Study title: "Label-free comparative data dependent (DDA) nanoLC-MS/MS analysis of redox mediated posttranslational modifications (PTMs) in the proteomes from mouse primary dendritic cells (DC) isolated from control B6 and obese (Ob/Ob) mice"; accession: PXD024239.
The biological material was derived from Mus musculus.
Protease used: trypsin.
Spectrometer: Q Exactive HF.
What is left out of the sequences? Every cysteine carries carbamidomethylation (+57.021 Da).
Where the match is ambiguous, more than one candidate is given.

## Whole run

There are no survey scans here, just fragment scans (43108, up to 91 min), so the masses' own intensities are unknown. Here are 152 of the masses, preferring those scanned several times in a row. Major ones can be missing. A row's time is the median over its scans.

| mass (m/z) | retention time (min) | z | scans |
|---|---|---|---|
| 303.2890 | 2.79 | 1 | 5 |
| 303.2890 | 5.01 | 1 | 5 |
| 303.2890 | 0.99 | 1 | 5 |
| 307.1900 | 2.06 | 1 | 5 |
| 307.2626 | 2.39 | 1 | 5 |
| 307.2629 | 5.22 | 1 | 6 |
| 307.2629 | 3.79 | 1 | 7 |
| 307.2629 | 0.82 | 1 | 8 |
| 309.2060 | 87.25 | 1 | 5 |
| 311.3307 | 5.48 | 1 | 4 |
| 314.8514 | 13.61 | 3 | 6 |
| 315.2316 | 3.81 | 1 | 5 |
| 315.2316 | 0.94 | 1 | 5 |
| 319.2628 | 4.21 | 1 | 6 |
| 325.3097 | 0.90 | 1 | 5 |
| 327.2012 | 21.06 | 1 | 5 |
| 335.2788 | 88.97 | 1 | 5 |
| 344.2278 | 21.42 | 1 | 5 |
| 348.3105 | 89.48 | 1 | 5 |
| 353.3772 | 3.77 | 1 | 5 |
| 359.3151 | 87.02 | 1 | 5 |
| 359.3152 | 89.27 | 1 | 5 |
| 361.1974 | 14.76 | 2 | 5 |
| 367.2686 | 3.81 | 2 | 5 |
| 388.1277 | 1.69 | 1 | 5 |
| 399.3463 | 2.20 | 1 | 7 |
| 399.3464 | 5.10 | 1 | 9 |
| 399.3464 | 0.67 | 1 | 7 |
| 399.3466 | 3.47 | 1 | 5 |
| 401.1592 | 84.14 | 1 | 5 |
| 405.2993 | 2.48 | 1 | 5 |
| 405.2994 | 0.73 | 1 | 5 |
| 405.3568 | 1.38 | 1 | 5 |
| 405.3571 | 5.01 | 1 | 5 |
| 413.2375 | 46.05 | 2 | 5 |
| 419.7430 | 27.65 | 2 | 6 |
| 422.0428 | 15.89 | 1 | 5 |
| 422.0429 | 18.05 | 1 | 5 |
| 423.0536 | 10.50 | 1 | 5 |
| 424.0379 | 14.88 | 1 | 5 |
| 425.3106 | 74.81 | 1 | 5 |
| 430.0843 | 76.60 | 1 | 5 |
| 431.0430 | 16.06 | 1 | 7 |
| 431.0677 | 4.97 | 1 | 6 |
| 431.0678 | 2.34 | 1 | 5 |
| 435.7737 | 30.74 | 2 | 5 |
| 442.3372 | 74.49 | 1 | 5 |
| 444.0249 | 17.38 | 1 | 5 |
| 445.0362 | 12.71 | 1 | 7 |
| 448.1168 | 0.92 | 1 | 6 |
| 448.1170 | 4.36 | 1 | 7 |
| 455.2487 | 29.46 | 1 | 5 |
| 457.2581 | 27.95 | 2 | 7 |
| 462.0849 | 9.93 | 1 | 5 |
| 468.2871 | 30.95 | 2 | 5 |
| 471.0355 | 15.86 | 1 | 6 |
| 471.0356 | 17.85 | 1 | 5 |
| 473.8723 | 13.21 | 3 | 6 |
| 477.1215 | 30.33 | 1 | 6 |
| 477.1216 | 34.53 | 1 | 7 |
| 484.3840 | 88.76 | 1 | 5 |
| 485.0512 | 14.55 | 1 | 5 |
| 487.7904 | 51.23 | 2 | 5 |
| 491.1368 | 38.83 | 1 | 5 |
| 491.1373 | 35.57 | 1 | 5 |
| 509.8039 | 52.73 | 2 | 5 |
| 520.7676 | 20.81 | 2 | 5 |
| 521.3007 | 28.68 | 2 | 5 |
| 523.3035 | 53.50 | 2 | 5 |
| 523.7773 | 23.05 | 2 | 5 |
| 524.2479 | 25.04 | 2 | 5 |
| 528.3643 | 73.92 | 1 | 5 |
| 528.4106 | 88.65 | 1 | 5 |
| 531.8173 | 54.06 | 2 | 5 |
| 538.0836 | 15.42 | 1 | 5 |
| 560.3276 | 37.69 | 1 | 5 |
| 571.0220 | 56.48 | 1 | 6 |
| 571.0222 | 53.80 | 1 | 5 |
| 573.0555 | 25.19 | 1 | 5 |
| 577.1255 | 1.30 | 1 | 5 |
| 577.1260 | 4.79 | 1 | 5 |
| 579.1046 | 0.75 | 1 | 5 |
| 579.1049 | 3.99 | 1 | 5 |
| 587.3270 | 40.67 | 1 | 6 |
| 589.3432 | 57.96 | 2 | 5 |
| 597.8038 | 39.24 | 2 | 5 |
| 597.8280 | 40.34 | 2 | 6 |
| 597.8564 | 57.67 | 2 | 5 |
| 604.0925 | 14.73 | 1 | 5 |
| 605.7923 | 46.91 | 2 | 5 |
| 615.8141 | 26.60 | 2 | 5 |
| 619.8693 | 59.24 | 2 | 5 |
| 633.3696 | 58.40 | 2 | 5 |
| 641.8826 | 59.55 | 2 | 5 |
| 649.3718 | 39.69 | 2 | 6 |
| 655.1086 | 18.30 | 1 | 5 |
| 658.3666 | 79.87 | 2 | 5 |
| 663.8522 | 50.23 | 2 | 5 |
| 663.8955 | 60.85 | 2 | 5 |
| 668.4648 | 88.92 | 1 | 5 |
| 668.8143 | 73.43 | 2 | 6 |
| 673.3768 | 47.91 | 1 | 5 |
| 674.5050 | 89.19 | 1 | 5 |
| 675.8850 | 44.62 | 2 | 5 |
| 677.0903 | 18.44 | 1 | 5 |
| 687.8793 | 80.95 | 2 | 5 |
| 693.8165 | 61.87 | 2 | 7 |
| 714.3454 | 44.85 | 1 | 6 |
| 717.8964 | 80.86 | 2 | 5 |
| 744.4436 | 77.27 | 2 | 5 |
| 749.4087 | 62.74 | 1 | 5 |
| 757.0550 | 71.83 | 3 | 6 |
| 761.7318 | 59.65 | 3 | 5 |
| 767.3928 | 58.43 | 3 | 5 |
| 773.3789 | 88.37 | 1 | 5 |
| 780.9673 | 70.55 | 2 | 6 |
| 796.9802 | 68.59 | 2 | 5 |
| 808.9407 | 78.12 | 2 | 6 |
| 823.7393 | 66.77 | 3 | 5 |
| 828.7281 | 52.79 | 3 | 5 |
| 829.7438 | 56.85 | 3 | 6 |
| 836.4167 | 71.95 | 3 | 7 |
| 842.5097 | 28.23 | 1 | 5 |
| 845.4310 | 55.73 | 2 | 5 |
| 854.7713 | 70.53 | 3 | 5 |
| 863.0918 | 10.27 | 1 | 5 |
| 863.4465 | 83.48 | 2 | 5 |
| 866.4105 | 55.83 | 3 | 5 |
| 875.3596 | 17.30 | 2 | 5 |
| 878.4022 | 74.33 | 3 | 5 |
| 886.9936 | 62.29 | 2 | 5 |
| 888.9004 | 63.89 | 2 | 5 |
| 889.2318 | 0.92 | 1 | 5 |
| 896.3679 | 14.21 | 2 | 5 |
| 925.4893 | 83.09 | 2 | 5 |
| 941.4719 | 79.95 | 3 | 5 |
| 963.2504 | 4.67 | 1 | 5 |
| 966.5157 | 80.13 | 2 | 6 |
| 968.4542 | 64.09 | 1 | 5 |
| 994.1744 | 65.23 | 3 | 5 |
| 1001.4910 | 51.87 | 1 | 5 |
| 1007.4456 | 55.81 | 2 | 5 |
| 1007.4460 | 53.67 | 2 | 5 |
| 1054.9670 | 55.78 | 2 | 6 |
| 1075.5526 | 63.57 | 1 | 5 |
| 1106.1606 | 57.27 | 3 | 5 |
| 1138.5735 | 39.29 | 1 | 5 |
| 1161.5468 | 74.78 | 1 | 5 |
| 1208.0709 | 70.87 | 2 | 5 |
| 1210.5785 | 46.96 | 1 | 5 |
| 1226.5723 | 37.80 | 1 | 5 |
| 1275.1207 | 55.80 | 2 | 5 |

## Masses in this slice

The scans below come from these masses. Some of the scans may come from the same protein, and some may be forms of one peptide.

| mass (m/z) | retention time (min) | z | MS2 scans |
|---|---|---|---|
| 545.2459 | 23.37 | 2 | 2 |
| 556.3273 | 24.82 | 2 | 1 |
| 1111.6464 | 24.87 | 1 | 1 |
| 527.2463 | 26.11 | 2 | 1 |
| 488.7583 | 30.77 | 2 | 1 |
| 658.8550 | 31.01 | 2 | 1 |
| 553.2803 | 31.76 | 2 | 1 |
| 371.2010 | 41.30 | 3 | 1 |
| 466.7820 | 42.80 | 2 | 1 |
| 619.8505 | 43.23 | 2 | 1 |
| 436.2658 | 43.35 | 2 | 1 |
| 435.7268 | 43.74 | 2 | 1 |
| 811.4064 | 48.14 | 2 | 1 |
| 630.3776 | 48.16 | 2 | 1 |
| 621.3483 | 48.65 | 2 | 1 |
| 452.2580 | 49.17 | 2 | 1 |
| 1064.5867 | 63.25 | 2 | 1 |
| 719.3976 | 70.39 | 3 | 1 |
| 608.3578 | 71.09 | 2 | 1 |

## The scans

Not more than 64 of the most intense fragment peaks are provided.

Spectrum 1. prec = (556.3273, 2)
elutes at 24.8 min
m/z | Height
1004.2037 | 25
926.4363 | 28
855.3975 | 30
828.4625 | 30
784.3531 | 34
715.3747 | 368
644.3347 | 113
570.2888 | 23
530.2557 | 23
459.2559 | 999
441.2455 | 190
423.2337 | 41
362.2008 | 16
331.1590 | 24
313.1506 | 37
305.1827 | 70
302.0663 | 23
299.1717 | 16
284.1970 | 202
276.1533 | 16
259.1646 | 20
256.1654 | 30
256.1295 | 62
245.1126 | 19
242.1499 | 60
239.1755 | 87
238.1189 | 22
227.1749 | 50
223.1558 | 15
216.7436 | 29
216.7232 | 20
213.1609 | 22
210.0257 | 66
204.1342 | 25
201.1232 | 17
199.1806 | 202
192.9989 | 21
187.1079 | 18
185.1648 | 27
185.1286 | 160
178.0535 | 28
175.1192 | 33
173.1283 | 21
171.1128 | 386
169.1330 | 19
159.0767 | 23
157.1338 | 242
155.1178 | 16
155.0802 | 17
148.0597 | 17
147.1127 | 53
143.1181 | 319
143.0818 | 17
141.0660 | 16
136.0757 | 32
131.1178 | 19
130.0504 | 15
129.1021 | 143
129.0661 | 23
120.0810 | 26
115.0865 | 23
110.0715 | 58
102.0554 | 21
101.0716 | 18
Top candidate: AVLIAGQPGTGK [99%]
Fragment ions: 101.0716 imm Q | 129.0661 int AG | 129.1021 y1-H2O | 141.0660 int GT-H2O | 143.1181 a2 | 147.1127 y1 | 155.0802 int PG | 157.1338 int IA-CO | 159.0767 int GT | 171.1128 b2 | 185.1286 int IA | 185.1648 int VL-CO | 187.1079 y2-NH3 | 199.1806 int LI-CO | 204.1342 y2 | 213.1609 int VL | 227.1749 int LI | 238.1189 int PGT-H2O | 242.1499 int IAG | 256.1295 int PGT | 284.1970 b3 | 305.1827 y3 | 313.1506 int PGTG | 362.2008 y4 | 441.2455 y5-H2O | 459.2559 y5 | 570.2888 y6-NH3 | 644.3347 y7 | 715.3747 y8 | 828.4625 y9

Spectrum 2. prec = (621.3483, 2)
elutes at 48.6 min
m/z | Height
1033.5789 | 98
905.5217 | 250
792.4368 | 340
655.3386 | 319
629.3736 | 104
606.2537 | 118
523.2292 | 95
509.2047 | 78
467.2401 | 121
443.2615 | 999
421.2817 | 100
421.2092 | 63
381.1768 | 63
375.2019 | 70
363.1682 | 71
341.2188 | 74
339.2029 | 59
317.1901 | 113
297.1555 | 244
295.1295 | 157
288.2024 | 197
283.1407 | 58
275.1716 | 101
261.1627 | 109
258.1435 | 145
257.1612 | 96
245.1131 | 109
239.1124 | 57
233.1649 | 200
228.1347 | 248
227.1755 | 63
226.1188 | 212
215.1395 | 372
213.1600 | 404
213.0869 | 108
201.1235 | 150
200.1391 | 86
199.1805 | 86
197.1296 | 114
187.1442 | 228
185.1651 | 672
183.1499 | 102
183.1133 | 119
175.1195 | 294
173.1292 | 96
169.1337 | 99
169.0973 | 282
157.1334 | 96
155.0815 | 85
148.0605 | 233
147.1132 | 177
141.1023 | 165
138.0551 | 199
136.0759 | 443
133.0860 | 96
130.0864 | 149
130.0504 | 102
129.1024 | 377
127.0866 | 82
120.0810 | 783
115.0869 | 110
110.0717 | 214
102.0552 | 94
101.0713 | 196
Top candidate: VIINFPDPAQK [99%]
Fragment ions: 101.0713 imm Q | 120.0810 imm F | 129.1024 y1-H2O | 130.0864 y1-NH3 | 147.1132 y1 | 185.1651 a2 | 213.1600 b2 | 257.1612 y2-H2O | 258.1435 y2-NH3 | 275.1716 y2 | 297.1555 int PAQ | 341.2188 int IIN | 375.2019 int INF | 381.1768 int PDPA | 443.2615 y4 | 655.3386 y6

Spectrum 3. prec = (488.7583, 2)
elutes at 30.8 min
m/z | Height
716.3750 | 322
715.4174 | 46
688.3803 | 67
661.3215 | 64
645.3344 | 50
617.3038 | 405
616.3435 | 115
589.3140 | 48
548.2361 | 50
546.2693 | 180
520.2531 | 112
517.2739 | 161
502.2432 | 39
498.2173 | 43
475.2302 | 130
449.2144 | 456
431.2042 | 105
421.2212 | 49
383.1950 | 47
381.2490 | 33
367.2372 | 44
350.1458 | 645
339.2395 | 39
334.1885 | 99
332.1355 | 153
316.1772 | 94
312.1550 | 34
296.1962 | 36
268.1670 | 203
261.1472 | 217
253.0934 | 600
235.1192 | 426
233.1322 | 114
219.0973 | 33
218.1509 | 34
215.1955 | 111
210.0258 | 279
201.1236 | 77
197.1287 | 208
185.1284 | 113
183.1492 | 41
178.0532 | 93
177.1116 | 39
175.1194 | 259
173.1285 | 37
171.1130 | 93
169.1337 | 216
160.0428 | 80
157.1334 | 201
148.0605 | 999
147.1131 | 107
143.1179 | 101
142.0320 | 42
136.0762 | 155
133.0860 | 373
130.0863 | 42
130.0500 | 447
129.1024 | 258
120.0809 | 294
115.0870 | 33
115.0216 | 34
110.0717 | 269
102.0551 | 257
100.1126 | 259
Top candidate: VPHDPVALE [99%]
Fragment ions: 102.0551 imm E | 110.0717 imm H | 130.0500 y1-H2O | 148.0605 y1 | 169.1337 a2 | 197.1287 b2 | 261.1472 y2 | 268.1670 int PVA | 312.1550 int DPV | 316.1772 b3-H2O | 334.1885 b3 | 350.1458 int PHD | 381.2490 int PVAL | 383.1950 int DPVA | 421.2212 a4 | 431.2042 b4-H2O | 449.2144 b4 | 546.2693 b5 | 617.3038 int PHDPVA | 645.3344 b6 | 688.3803 a7 | 716.3750 b7

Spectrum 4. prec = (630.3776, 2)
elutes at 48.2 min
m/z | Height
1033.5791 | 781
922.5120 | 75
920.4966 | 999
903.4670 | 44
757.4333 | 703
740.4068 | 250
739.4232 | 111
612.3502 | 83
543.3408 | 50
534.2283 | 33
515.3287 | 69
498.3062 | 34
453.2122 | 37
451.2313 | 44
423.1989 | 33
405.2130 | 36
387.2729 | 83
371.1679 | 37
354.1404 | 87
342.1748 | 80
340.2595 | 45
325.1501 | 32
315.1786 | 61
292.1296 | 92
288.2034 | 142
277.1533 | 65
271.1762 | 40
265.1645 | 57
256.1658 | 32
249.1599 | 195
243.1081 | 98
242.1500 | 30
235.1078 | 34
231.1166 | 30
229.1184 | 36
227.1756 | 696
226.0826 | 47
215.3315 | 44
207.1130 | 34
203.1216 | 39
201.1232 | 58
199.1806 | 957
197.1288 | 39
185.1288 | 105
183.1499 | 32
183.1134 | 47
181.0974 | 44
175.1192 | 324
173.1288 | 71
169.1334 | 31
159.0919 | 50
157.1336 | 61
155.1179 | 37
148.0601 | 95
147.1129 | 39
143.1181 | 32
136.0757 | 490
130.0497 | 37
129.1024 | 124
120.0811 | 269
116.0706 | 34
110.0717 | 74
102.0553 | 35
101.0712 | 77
Top candidate: LLLYQNQVLR [99%]
Fragment ions: 101.0712 imm Q | 136.0757 imm Y | 175.1192 y1 | 199.1806 a2 | 227.1756 b2 | 243.1081 int QN | 249.1599 int LY-CO | 271.1762 y2-NH3 | 277.1533 int LY | 288.2034 y2 | 292.1296 int YQ | 340.2595 b3 | 342.1748 int NQV | 371.1679 int QNQ | 387.2729 y3 | 405.2130 int LYQ | 498.3062 y4-NH3 | 515.3287 y4 | 534.2283 int YQNQ | 612.3502 y5-NH3 | 740.4068 y6-NH3 | 757.4333 y6 | 903.4670 y7-NH3 | 920.4966 y7 | 1033.5791 y8

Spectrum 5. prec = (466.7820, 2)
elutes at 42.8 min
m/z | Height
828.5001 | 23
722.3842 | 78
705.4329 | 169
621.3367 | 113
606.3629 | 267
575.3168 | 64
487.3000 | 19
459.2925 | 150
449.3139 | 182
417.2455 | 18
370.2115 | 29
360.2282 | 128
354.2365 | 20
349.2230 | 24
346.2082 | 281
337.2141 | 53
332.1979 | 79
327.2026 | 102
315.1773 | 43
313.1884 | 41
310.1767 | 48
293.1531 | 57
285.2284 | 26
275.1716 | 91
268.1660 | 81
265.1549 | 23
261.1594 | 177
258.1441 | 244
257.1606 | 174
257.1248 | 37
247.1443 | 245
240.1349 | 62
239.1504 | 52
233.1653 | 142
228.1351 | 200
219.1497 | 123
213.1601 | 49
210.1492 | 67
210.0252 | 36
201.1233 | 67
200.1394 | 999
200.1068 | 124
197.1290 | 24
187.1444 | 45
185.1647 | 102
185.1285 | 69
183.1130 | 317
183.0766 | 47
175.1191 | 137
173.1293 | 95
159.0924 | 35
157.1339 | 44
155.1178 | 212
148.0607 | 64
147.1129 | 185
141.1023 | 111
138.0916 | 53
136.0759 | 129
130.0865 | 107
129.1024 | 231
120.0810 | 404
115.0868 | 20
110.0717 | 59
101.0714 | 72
Top candidate: NLVFLAQK [99%]
Fragment ions: 101.0714 imm Q | 120.0810 imm F | 129.1024 y1-H2O | 130.0865 y1-NH3 | 147.1129 y1 | 157.1339 int LA-CO | 185.1285 int LA | 185.1647 int LV-CO | 200.1394 a2 | 213.1601 int LV | 219.1497 int VF-CO | 228.1351 b2 | 233.1653 int FL-CO | 247.1443 int VF | 257.1606 y2-H2O | 258.1441 y2-NH3 | 261.1594 int FL | 275.1716 y2 | 310.1767 b3-NH3 | 313.1884 int LAQ | 327.2026 b3 | 332.1979 int FLA | 346.2082 y3 | 360.2282 int LVF | 459.2925 y4 | 606.3629 y5 | 705.4329 y6

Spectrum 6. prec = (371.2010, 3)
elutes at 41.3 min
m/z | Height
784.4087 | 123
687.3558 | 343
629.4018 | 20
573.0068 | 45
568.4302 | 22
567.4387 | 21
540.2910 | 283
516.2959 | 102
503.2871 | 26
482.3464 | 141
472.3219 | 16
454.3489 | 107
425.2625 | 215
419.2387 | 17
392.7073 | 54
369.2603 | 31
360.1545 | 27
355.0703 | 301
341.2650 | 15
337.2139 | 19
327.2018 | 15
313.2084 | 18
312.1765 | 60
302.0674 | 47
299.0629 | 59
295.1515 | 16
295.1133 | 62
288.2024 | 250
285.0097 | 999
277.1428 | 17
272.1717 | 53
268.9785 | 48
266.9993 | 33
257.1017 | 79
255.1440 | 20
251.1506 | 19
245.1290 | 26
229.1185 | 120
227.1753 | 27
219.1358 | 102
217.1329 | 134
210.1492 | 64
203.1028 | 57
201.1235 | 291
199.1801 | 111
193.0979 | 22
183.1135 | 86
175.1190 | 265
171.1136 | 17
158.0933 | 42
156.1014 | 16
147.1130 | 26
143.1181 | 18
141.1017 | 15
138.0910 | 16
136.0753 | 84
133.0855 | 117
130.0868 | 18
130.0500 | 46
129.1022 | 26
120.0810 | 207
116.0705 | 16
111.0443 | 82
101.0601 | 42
Top candidate: VEVPFDLHR [99%]
Fragment ions: 120.0810 imm F | 158.0933 y1-NH3 | 175.1190 y1 | 201.1235 a2 | 229.1185 b2 | 295.1515 y2-NH3 | 312.1765 y2 | 360.1545 int PFD | 392.7073 y6^2+ | 425.2625 y3 | 540.2910 y4 | 687.3558 y5 | 784.4087 y6

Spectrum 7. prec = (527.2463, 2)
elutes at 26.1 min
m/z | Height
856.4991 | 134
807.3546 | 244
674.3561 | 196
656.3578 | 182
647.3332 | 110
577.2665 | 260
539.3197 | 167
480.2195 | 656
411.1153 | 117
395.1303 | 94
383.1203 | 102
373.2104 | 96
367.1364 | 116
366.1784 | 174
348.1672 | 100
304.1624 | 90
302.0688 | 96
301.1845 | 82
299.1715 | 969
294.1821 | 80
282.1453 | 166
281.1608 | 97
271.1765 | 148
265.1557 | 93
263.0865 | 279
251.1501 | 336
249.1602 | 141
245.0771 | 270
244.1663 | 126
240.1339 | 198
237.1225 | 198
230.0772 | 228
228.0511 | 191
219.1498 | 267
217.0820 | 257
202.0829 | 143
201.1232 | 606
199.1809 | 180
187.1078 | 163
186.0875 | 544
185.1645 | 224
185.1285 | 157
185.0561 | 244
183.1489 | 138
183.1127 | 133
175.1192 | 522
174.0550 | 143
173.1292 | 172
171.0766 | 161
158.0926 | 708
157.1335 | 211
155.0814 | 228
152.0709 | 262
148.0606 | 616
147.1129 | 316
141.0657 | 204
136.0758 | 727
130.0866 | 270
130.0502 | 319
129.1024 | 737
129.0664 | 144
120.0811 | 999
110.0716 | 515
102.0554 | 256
Top candidate: LHDNPLTDE [99%]
Fragment ions: 102.0554 imm E | 110.0716 imm H | 130.0502 y1-H2O | 148.0606 y1 | 245.0771 y2-H2O | 251.1501 b2 | 263.0865 y2 | 348.1672 b3-H2O | 366.1784 b3 | 367.1364 int HDN | 480.2195 b4 | 577.2665 b5

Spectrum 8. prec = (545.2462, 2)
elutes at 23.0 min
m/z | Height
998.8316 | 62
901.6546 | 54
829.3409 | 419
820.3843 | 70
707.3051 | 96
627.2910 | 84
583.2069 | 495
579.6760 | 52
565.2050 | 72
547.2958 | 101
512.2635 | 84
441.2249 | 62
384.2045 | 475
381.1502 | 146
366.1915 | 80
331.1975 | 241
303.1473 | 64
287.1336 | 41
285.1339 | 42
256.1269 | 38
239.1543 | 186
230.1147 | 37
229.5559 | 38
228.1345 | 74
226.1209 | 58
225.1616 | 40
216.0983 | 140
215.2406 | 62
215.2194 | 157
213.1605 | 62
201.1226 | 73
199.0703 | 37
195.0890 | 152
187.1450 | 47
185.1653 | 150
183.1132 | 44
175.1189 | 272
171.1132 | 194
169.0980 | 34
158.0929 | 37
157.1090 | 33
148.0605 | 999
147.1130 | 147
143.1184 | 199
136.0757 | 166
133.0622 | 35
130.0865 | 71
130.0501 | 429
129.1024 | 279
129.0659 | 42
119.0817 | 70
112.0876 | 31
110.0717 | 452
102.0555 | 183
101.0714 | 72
Top candidate: VFHGADSDIE [99%]
Fragment ions: 102.0555 imm E | 110.0717 imm H | 130.0501 y1-H2O | 148.0605 y1 | 366.1915 b3-H2O | 381.1502 int HGAD | 384.2045 b3 | 441.2249 b4 | 512.2635 b5 | 627.2910 b6 | 829.3409 b8

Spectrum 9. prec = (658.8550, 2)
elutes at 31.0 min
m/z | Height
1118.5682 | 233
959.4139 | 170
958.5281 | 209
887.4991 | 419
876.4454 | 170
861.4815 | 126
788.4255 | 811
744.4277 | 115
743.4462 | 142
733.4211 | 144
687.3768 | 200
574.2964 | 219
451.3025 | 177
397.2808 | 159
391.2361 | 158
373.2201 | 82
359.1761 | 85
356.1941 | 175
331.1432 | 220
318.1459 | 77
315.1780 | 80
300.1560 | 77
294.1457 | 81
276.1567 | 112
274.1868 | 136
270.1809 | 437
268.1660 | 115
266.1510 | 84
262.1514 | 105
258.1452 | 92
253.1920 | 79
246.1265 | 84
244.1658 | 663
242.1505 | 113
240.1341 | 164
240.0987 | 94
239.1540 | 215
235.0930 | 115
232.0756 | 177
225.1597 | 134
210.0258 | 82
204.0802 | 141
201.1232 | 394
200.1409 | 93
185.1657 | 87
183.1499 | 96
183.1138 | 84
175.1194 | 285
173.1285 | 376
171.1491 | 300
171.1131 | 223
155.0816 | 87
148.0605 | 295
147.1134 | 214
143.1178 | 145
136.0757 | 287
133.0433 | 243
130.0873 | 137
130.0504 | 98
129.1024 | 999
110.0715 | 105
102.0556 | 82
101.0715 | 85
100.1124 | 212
Top candidate: VVCAVTISNPTR [99%]
Fragment ions: 133.0433 imm C(cam) | 171.1491 a2 | 175.1194 y1 | 331.1432 int VCA | 356.1941 y3-NH3 | 359.1761 b3 | 373.2201 y3 | 574.2964 y5 | 687.3768 y6 | 788.4255 y7 | 887.4991 y8 | 958.5281 y9 | 1118.5682 y10

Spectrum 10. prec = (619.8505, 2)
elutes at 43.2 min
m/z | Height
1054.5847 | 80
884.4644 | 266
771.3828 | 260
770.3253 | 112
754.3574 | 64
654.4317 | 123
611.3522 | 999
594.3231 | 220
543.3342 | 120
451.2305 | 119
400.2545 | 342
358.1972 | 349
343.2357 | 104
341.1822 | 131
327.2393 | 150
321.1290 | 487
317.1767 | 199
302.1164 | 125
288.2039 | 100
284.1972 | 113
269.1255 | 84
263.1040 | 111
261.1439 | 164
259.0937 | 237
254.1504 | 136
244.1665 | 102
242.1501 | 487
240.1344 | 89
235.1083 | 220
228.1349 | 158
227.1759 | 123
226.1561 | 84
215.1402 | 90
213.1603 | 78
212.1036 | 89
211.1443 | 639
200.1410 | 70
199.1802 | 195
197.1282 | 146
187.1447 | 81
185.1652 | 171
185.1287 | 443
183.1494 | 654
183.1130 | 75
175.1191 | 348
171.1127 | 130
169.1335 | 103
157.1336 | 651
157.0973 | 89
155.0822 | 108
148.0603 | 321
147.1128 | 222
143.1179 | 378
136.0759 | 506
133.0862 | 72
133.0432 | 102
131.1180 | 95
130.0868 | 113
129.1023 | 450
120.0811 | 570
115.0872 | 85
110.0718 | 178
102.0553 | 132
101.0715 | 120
Top candidate: ALGILCPNGPVK [99%]
Fragment ions: 129.1023 y1-H2O | 130.0868 y1-NH3 | 133.0432 imm C(cam) | 147.1128 y1 | 157.1336 a2 | 185.1287 b2 | 242.1501 b3 | 254.1504 int GPV | 269.1255 int PNG | 284.1972 int LGI | 343.2357 y3 | 400.2545 y4 | 594.3231 y6-NH3 | 611.3522 y6 | 754.3574 y7-NH3 | 771.3828 y7 | 884.4644 y8

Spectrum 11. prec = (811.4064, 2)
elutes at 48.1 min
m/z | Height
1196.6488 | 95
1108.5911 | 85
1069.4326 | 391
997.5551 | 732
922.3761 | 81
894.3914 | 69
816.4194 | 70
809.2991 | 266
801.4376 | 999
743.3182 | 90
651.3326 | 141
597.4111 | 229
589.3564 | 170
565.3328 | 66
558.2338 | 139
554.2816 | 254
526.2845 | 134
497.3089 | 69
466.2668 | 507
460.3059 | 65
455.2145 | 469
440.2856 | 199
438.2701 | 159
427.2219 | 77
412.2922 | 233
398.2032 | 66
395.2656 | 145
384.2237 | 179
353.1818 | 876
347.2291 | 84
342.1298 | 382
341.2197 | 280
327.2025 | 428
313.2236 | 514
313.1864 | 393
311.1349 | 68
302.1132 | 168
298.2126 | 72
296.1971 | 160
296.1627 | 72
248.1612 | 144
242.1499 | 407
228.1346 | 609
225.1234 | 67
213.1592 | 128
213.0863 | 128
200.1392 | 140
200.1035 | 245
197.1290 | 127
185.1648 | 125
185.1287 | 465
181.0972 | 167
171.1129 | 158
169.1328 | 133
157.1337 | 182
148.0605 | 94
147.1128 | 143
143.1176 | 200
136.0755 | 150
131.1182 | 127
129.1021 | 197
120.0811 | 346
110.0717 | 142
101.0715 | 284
Top candidate: LGGIVLPNDGQCHLE [99%]
Fragment ions: 101.0715 imm Q | 110.0717 imm H | 143.1176 a2 | 148.0605 y1 | 171.1129 b2 | 200.1392 a3 | 228.1346 b3 | 313.2236 a4 | 341.2197 b4 | 398.2032 y3 | 412.2922 a5 | 440.2856 b5 | 558.2338 y4 | 743.3182 y6 | 1069.4326 y9

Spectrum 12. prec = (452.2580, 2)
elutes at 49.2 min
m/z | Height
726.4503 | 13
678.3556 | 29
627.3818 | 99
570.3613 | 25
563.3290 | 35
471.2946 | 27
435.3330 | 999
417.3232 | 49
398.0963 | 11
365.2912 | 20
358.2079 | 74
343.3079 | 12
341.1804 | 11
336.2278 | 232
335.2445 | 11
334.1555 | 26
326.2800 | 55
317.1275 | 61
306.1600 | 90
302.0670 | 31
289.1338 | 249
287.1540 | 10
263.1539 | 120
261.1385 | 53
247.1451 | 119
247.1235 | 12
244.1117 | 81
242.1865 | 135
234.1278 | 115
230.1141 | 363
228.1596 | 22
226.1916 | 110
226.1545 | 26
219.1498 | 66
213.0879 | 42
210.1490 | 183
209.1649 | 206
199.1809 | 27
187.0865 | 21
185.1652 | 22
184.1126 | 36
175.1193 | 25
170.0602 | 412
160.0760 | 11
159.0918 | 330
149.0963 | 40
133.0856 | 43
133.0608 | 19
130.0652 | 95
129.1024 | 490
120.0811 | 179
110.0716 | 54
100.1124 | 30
Top candidate: WFVLKPN [85%]
Fragment ions: 120.0811 imm F | 133.0608 y1 | 159.0918 imm W | 213.0879 y2-NH3 | 230.1141 y2 | 306.1600 a2 | 334.1555 b2 | 341.1804 y3-NH3 | 358.2079 y3 | 471.2946 y4 | 570.3613 y5

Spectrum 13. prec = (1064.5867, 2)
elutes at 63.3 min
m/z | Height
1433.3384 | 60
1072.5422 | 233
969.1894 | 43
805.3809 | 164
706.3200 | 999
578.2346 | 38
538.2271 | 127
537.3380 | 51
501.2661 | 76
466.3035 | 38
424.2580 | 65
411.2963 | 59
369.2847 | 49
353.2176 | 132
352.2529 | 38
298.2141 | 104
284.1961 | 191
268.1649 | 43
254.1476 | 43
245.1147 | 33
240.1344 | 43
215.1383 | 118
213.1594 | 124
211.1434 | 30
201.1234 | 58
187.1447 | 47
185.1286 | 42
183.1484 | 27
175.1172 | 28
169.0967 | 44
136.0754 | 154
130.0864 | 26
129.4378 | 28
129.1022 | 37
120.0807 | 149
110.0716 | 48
Top candidate: VLALLSASSTLPAVVPAGCSSK [90%]
Fragment ions: 129.1022 y1-H2O | 130.0864 y1-NH3 | 169.0967 int PA | 183.1484 int LP-CO | 185.1286 int LA | 187.1447 int TL-CO | 201.1234 int LS | 211.1434 int LP | 213.1594 b2 | 215.1383 int TL | 268.1649 int PAV | 284.1961 b3 | 298.2141 int LAL | 411.2963 int LALL | 538.2271 y5 | 706.3200 y7 | 805.3809 y8 | 1072.5422 y11

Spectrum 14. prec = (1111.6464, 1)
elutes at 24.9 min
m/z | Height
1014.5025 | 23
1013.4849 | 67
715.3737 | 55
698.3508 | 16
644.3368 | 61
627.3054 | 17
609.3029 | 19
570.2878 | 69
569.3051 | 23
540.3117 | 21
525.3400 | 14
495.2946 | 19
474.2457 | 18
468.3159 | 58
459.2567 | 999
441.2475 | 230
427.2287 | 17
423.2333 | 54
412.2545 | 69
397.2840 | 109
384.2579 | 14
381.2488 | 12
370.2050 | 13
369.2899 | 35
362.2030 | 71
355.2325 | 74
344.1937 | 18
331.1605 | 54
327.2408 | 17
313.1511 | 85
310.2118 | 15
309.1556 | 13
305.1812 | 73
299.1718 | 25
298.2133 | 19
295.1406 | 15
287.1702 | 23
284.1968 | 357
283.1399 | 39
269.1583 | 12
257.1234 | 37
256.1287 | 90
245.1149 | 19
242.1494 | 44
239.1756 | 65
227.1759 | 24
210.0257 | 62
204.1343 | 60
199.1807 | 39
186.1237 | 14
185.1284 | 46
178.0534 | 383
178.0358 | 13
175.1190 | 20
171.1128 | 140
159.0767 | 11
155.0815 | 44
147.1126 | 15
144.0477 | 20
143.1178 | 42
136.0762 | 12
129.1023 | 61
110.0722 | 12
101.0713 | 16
Same neutral mass as scan 1, at another charge and at about the same time. Recurring here: that scan's b3, y1, y2, y3, y4, y5, y7 and y8.
Top candidate: AVLIAGQPGTGK [99%]
Fragment ions: 101.0713 imm Q | 129.1023 y1-H2O | 143.1178 a2 | 147.1126 y1 | 155.0815 int PG | 159.0767 int GT | 171.1128 b2 | 185.1284 int IA | 186.1237 y2-H2O | 199.1807 int LI-CO | 204.1343 y2 | 227.1759 int LI | 242.1494 int IAG | 256.1287 int PGT | 257.1234 int AGQ | 283.1399 int GQP | 284.1968 b3 | 287.1702 y3-H2O | 298.2133 int LIA | 305.1812 y3 | 313.1511 int PGTG | 344.1937 y4-H2O | 355.2325 int LIAG | 362.2030 y4 | 397.2840 b4 | 459.2567 y5 | 468.3159 b5 | 525.3400 b6 | 569.3051 y6-H2O | 570.2878 y6-NH3 | 627.3054 y7-NH3 | 644.3368 y7 | 698.3508 y8-NH3 | 715.3737 y8

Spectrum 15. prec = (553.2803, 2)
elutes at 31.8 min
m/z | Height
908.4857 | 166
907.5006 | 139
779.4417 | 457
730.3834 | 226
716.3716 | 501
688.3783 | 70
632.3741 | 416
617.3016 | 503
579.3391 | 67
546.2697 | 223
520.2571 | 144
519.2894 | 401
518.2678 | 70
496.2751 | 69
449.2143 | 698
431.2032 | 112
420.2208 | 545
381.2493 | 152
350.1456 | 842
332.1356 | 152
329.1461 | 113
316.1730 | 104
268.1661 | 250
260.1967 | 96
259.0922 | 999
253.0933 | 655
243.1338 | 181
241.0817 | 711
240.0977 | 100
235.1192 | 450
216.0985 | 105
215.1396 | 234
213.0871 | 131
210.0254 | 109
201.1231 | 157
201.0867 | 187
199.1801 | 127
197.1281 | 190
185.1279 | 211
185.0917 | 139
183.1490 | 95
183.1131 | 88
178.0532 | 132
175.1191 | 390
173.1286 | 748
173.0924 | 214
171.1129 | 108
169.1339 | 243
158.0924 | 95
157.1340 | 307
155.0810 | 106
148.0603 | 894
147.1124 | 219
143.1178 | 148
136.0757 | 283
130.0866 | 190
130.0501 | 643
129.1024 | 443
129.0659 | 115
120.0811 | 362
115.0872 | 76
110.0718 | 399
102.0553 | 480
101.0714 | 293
Against scan 3, the neutral mass is about 129.04 Da heavier. The peaks in common include scan 3's b2, b4, b5, b7 and y1.
Top candidate: VPHDPVALEE [98%]
Fragment ions: 102.0553 imm E | 110.0718 imm H | 130.0501 y1-H2O | 148.0603 y1 | 169.1339 a2 | 197.1281 b2 | 259.0922 y2-H2O | 268.1661 int PVA | 316.1730 b3-H2O | 350.1456 int PHD | 381.2493 int PVAL | 431.2032 b4-H2O | 449.2143 b4 | 518.2678 a5 | 546.2697 b5 | 617.3016 int PHDPVA | 688.3783 a7 | 716.3716 b7

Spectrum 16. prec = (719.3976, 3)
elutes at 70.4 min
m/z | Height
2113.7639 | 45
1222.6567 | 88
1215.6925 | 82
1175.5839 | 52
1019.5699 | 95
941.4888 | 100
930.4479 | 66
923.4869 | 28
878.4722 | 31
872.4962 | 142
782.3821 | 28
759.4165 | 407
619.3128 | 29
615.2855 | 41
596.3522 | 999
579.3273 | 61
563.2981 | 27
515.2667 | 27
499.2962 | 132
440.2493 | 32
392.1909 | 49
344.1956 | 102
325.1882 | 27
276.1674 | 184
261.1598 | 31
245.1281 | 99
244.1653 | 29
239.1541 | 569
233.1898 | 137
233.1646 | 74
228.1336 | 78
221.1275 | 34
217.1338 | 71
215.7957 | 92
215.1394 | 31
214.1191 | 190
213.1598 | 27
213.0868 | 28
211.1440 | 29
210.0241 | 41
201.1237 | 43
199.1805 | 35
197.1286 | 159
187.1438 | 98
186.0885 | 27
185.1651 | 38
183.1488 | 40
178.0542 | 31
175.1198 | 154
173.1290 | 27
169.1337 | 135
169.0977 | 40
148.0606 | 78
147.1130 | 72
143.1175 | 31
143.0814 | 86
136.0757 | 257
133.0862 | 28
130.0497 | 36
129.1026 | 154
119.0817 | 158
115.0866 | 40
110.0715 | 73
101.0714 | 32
Top candidate: AAALTSTDPLPVFLYPPVQR [90%]
Fragment ions: 101.0714 imm Q | 115.0866 a2 | 136.0757 imm Y | 143.0814 b2 | 169.1337 int PV-CO | 175.1198 y1 | 183.1488 int PL-CO | 187.1438 int LT-CO | 197.1286 int PV | 211.1440 int PL | 213.0868 int DP | 214.1191 b3 | 215.1394 int LT | 228.1336 int VQ | 233.1646 int FL-CO | 261.1598 int FL | 325.1882 int PVQ | 344.1956 int PVF | 499.2962 y4 | 579.3273 y5-NH3 | 596.3522 y5 | 759.4165 y6 | 872.4962 y7 | 923.4869 b10-H2O | 941.4888 b10 | 1019.5699 y8 | 1215.6925 y10

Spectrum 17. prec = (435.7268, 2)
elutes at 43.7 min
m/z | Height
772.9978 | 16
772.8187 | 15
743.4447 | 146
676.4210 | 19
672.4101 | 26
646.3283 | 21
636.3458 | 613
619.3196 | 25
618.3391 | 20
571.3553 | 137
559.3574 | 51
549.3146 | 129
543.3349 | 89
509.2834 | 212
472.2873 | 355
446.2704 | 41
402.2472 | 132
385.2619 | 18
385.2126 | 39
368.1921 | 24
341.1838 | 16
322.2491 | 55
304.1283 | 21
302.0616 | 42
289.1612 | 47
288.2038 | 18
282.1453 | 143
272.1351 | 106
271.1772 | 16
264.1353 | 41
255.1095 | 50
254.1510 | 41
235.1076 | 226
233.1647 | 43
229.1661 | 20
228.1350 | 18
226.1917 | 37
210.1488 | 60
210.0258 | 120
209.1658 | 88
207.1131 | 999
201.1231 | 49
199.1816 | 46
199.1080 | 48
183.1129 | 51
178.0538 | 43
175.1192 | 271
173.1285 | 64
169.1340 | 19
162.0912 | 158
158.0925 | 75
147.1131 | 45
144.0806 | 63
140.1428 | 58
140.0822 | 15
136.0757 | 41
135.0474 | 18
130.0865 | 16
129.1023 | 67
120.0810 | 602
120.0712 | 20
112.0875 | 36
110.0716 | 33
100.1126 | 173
Top candidate: SFSFLNR [99%]
Fragment ions: 112.0875 imm R-NH3 | 120.0810 imm F | 158.0925 y1-NH3 | 175.1192 y1 | 207.1131 a2 | 228.1350 int LN | 235.1076 b2 | 272.1351 y2-NH3 | 289.1612 y2 | 304.1283 b3-H2O | 402.2472 y3 | 549.3146 y4 | 618.3391 y5-H2O | 619.3196 y5-NH3 | 636.3458 y5

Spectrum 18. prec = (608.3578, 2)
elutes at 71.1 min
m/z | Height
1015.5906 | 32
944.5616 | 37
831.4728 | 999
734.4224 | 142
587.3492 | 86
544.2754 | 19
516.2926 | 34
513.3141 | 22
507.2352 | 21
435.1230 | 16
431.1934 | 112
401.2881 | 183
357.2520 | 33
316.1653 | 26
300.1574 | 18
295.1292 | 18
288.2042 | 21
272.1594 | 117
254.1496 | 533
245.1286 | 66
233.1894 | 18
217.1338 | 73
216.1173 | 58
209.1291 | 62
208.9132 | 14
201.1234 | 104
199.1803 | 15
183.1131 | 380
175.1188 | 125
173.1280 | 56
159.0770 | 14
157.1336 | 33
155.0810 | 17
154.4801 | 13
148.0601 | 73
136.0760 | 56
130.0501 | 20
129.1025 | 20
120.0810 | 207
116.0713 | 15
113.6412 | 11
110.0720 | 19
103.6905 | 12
Top candidate: LSALPFADILR [99%]
Fragment ions: 120.0810 imm F | 159.0770 int SA | 173.1280 a2 | 175.1188 y1 | 183.1131 b2-H2O | 201.1234 b2 | 217.1338 int PF-CO | 245.1286 int PF | 254.1496 b3-H2O | 272.1594 b3 | 288.2042 y2 | 300.1574 int ADI | 316.1653 int PFA | 401.2881 y3 | 431.1934 int PFAD | 544.2754 int PFADI | 587.3492 y5 | 734.4224 y6 | 831.4728 y7 | 944.5616 y8 | 1015.5906 y9

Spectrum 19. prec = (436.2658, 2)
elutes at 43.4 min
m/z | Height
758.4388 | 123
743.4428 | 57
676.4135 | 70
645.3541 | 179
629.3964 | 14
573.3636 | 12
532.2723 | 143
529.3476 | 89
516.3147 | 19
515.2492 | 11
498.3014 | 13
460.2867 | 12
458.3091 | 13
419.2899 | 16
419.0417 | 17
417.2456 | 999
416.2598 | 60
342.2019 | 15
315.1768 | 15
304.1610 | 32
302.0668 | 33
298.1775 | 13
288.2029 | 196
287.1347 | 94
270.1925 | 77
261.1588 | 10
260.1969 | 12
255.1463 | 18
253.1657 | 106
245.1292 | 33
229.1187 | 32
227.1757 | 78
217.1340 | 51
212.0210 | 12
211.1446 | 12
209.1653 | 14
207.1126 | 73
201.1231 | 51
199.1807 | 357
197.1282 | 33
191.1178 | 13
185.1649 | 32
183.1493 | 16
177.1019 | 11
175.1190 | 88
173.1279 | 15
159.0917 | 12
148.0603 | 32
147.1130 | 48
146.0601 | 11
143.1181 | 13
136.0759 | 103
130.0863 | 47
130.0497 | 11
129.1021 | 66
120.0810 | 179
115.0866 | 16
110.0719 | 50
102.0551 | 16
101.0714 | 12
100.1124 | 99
Top candidate: LLEVIER [99%]
Fragment ions: 102.0551 imm E | 175.1190 y1 | 199.1807 a2 | 201.1231 int EV-CO | 209.1653 b2-H2O | 227.1757 b2 | 229.1187 int EV | 287.1347 y2-NH3 | 304.1610 y2 | 342.2019 int LEV | 417.2456 y3 | 498.3014 y4-H2O | 516.3147 y4 | 645.3541 y5 | 758.4388 y6

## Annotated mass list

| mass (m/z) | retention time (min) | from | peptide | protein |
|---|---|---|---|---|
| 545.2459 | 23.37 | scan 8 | VFHGADSDIE | Exosc10 |
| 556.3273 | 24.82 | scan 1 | AVLIAGQPGTGK | Ruvbl2 |
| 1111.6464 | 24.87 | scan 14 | AVLIAGQPGTGK | Ruvbl2 |
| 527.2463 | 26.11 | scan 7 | LHDNPLTDE | Naa15 |
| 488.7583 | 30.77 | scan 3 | VPHDPVALE | Swap70 |
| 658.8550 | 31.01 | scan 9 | VVCAVTISNPTR | Tle3 (or a close relative) |
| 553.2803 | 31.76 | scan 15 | VPHDPVALEE | Swap70 |
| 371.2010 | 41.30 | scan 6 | VEVPFDLHR | Hdlbp |
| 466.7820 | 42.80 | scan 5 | NLVFLAQK | Stat5a (or a close relative) |
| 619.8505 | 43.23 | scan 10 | ALGILCPNGPVK | Glb1 |
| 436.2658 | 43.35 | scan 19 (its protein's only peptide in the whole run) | LLEVIER | Nyap1 (rests on one peptide) |
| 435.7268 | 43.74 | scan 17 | SFSFLNR | Ruvbl2 |
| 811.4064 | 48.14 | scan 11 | LGGIVLPNDGQCHLE | Itgb1 |
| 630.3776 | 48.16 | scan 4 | LLLYQNQVLR | Naa15 |
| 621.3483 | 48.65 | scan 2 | VIINFPDPAQK | Hdlbp |
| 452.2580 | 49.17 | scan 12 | WFVLKPN | Swap70 |
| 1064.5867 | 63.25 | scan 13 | VLALLSASSTLPAVVPAGCSSK | Pogz |
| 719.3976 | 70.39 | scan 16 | AAALTSTDPLPVFLYPPVQR | Pogz |
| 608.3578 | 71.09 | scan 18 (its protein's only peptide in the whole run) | LSALPFADILR | Stat4 (rests on one peptide) |

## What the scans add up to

- Scans 1, 14 and 17: 2 peptides of RuvB-like 2 (Ruvbl2, Q9WTM5). These scans cover residues 72-83 and 308-314 of its 463 residues.
- Scans 2 and 6: 2 peptides of Vigilin (Hdlbp, Q8VDJ3). These scans cover residues 540-550 and 977-985 of its 1268 residues.
- Scans 3, 12 and 15: 3 peptides of Switch-associated protein 70 (Swap70, Q6A028). These scans cover residues 45-54 and 231-237 of its 585 residues.
- Scans 4 and 7: 2 peptides of N-alpha-acetyltransferase 15, NatA auxiliary subunit (Naa15, Q80UM3). These scans cover residues 192-201 and 568-576 of its 865 residues.
- Scans 13 and 16: 2 peptides of Pogo transposable element with ZNF domain (Pogz, Q8BZH4). These scans cover residues 712-731 and 1235-1256 of its 1409 residues.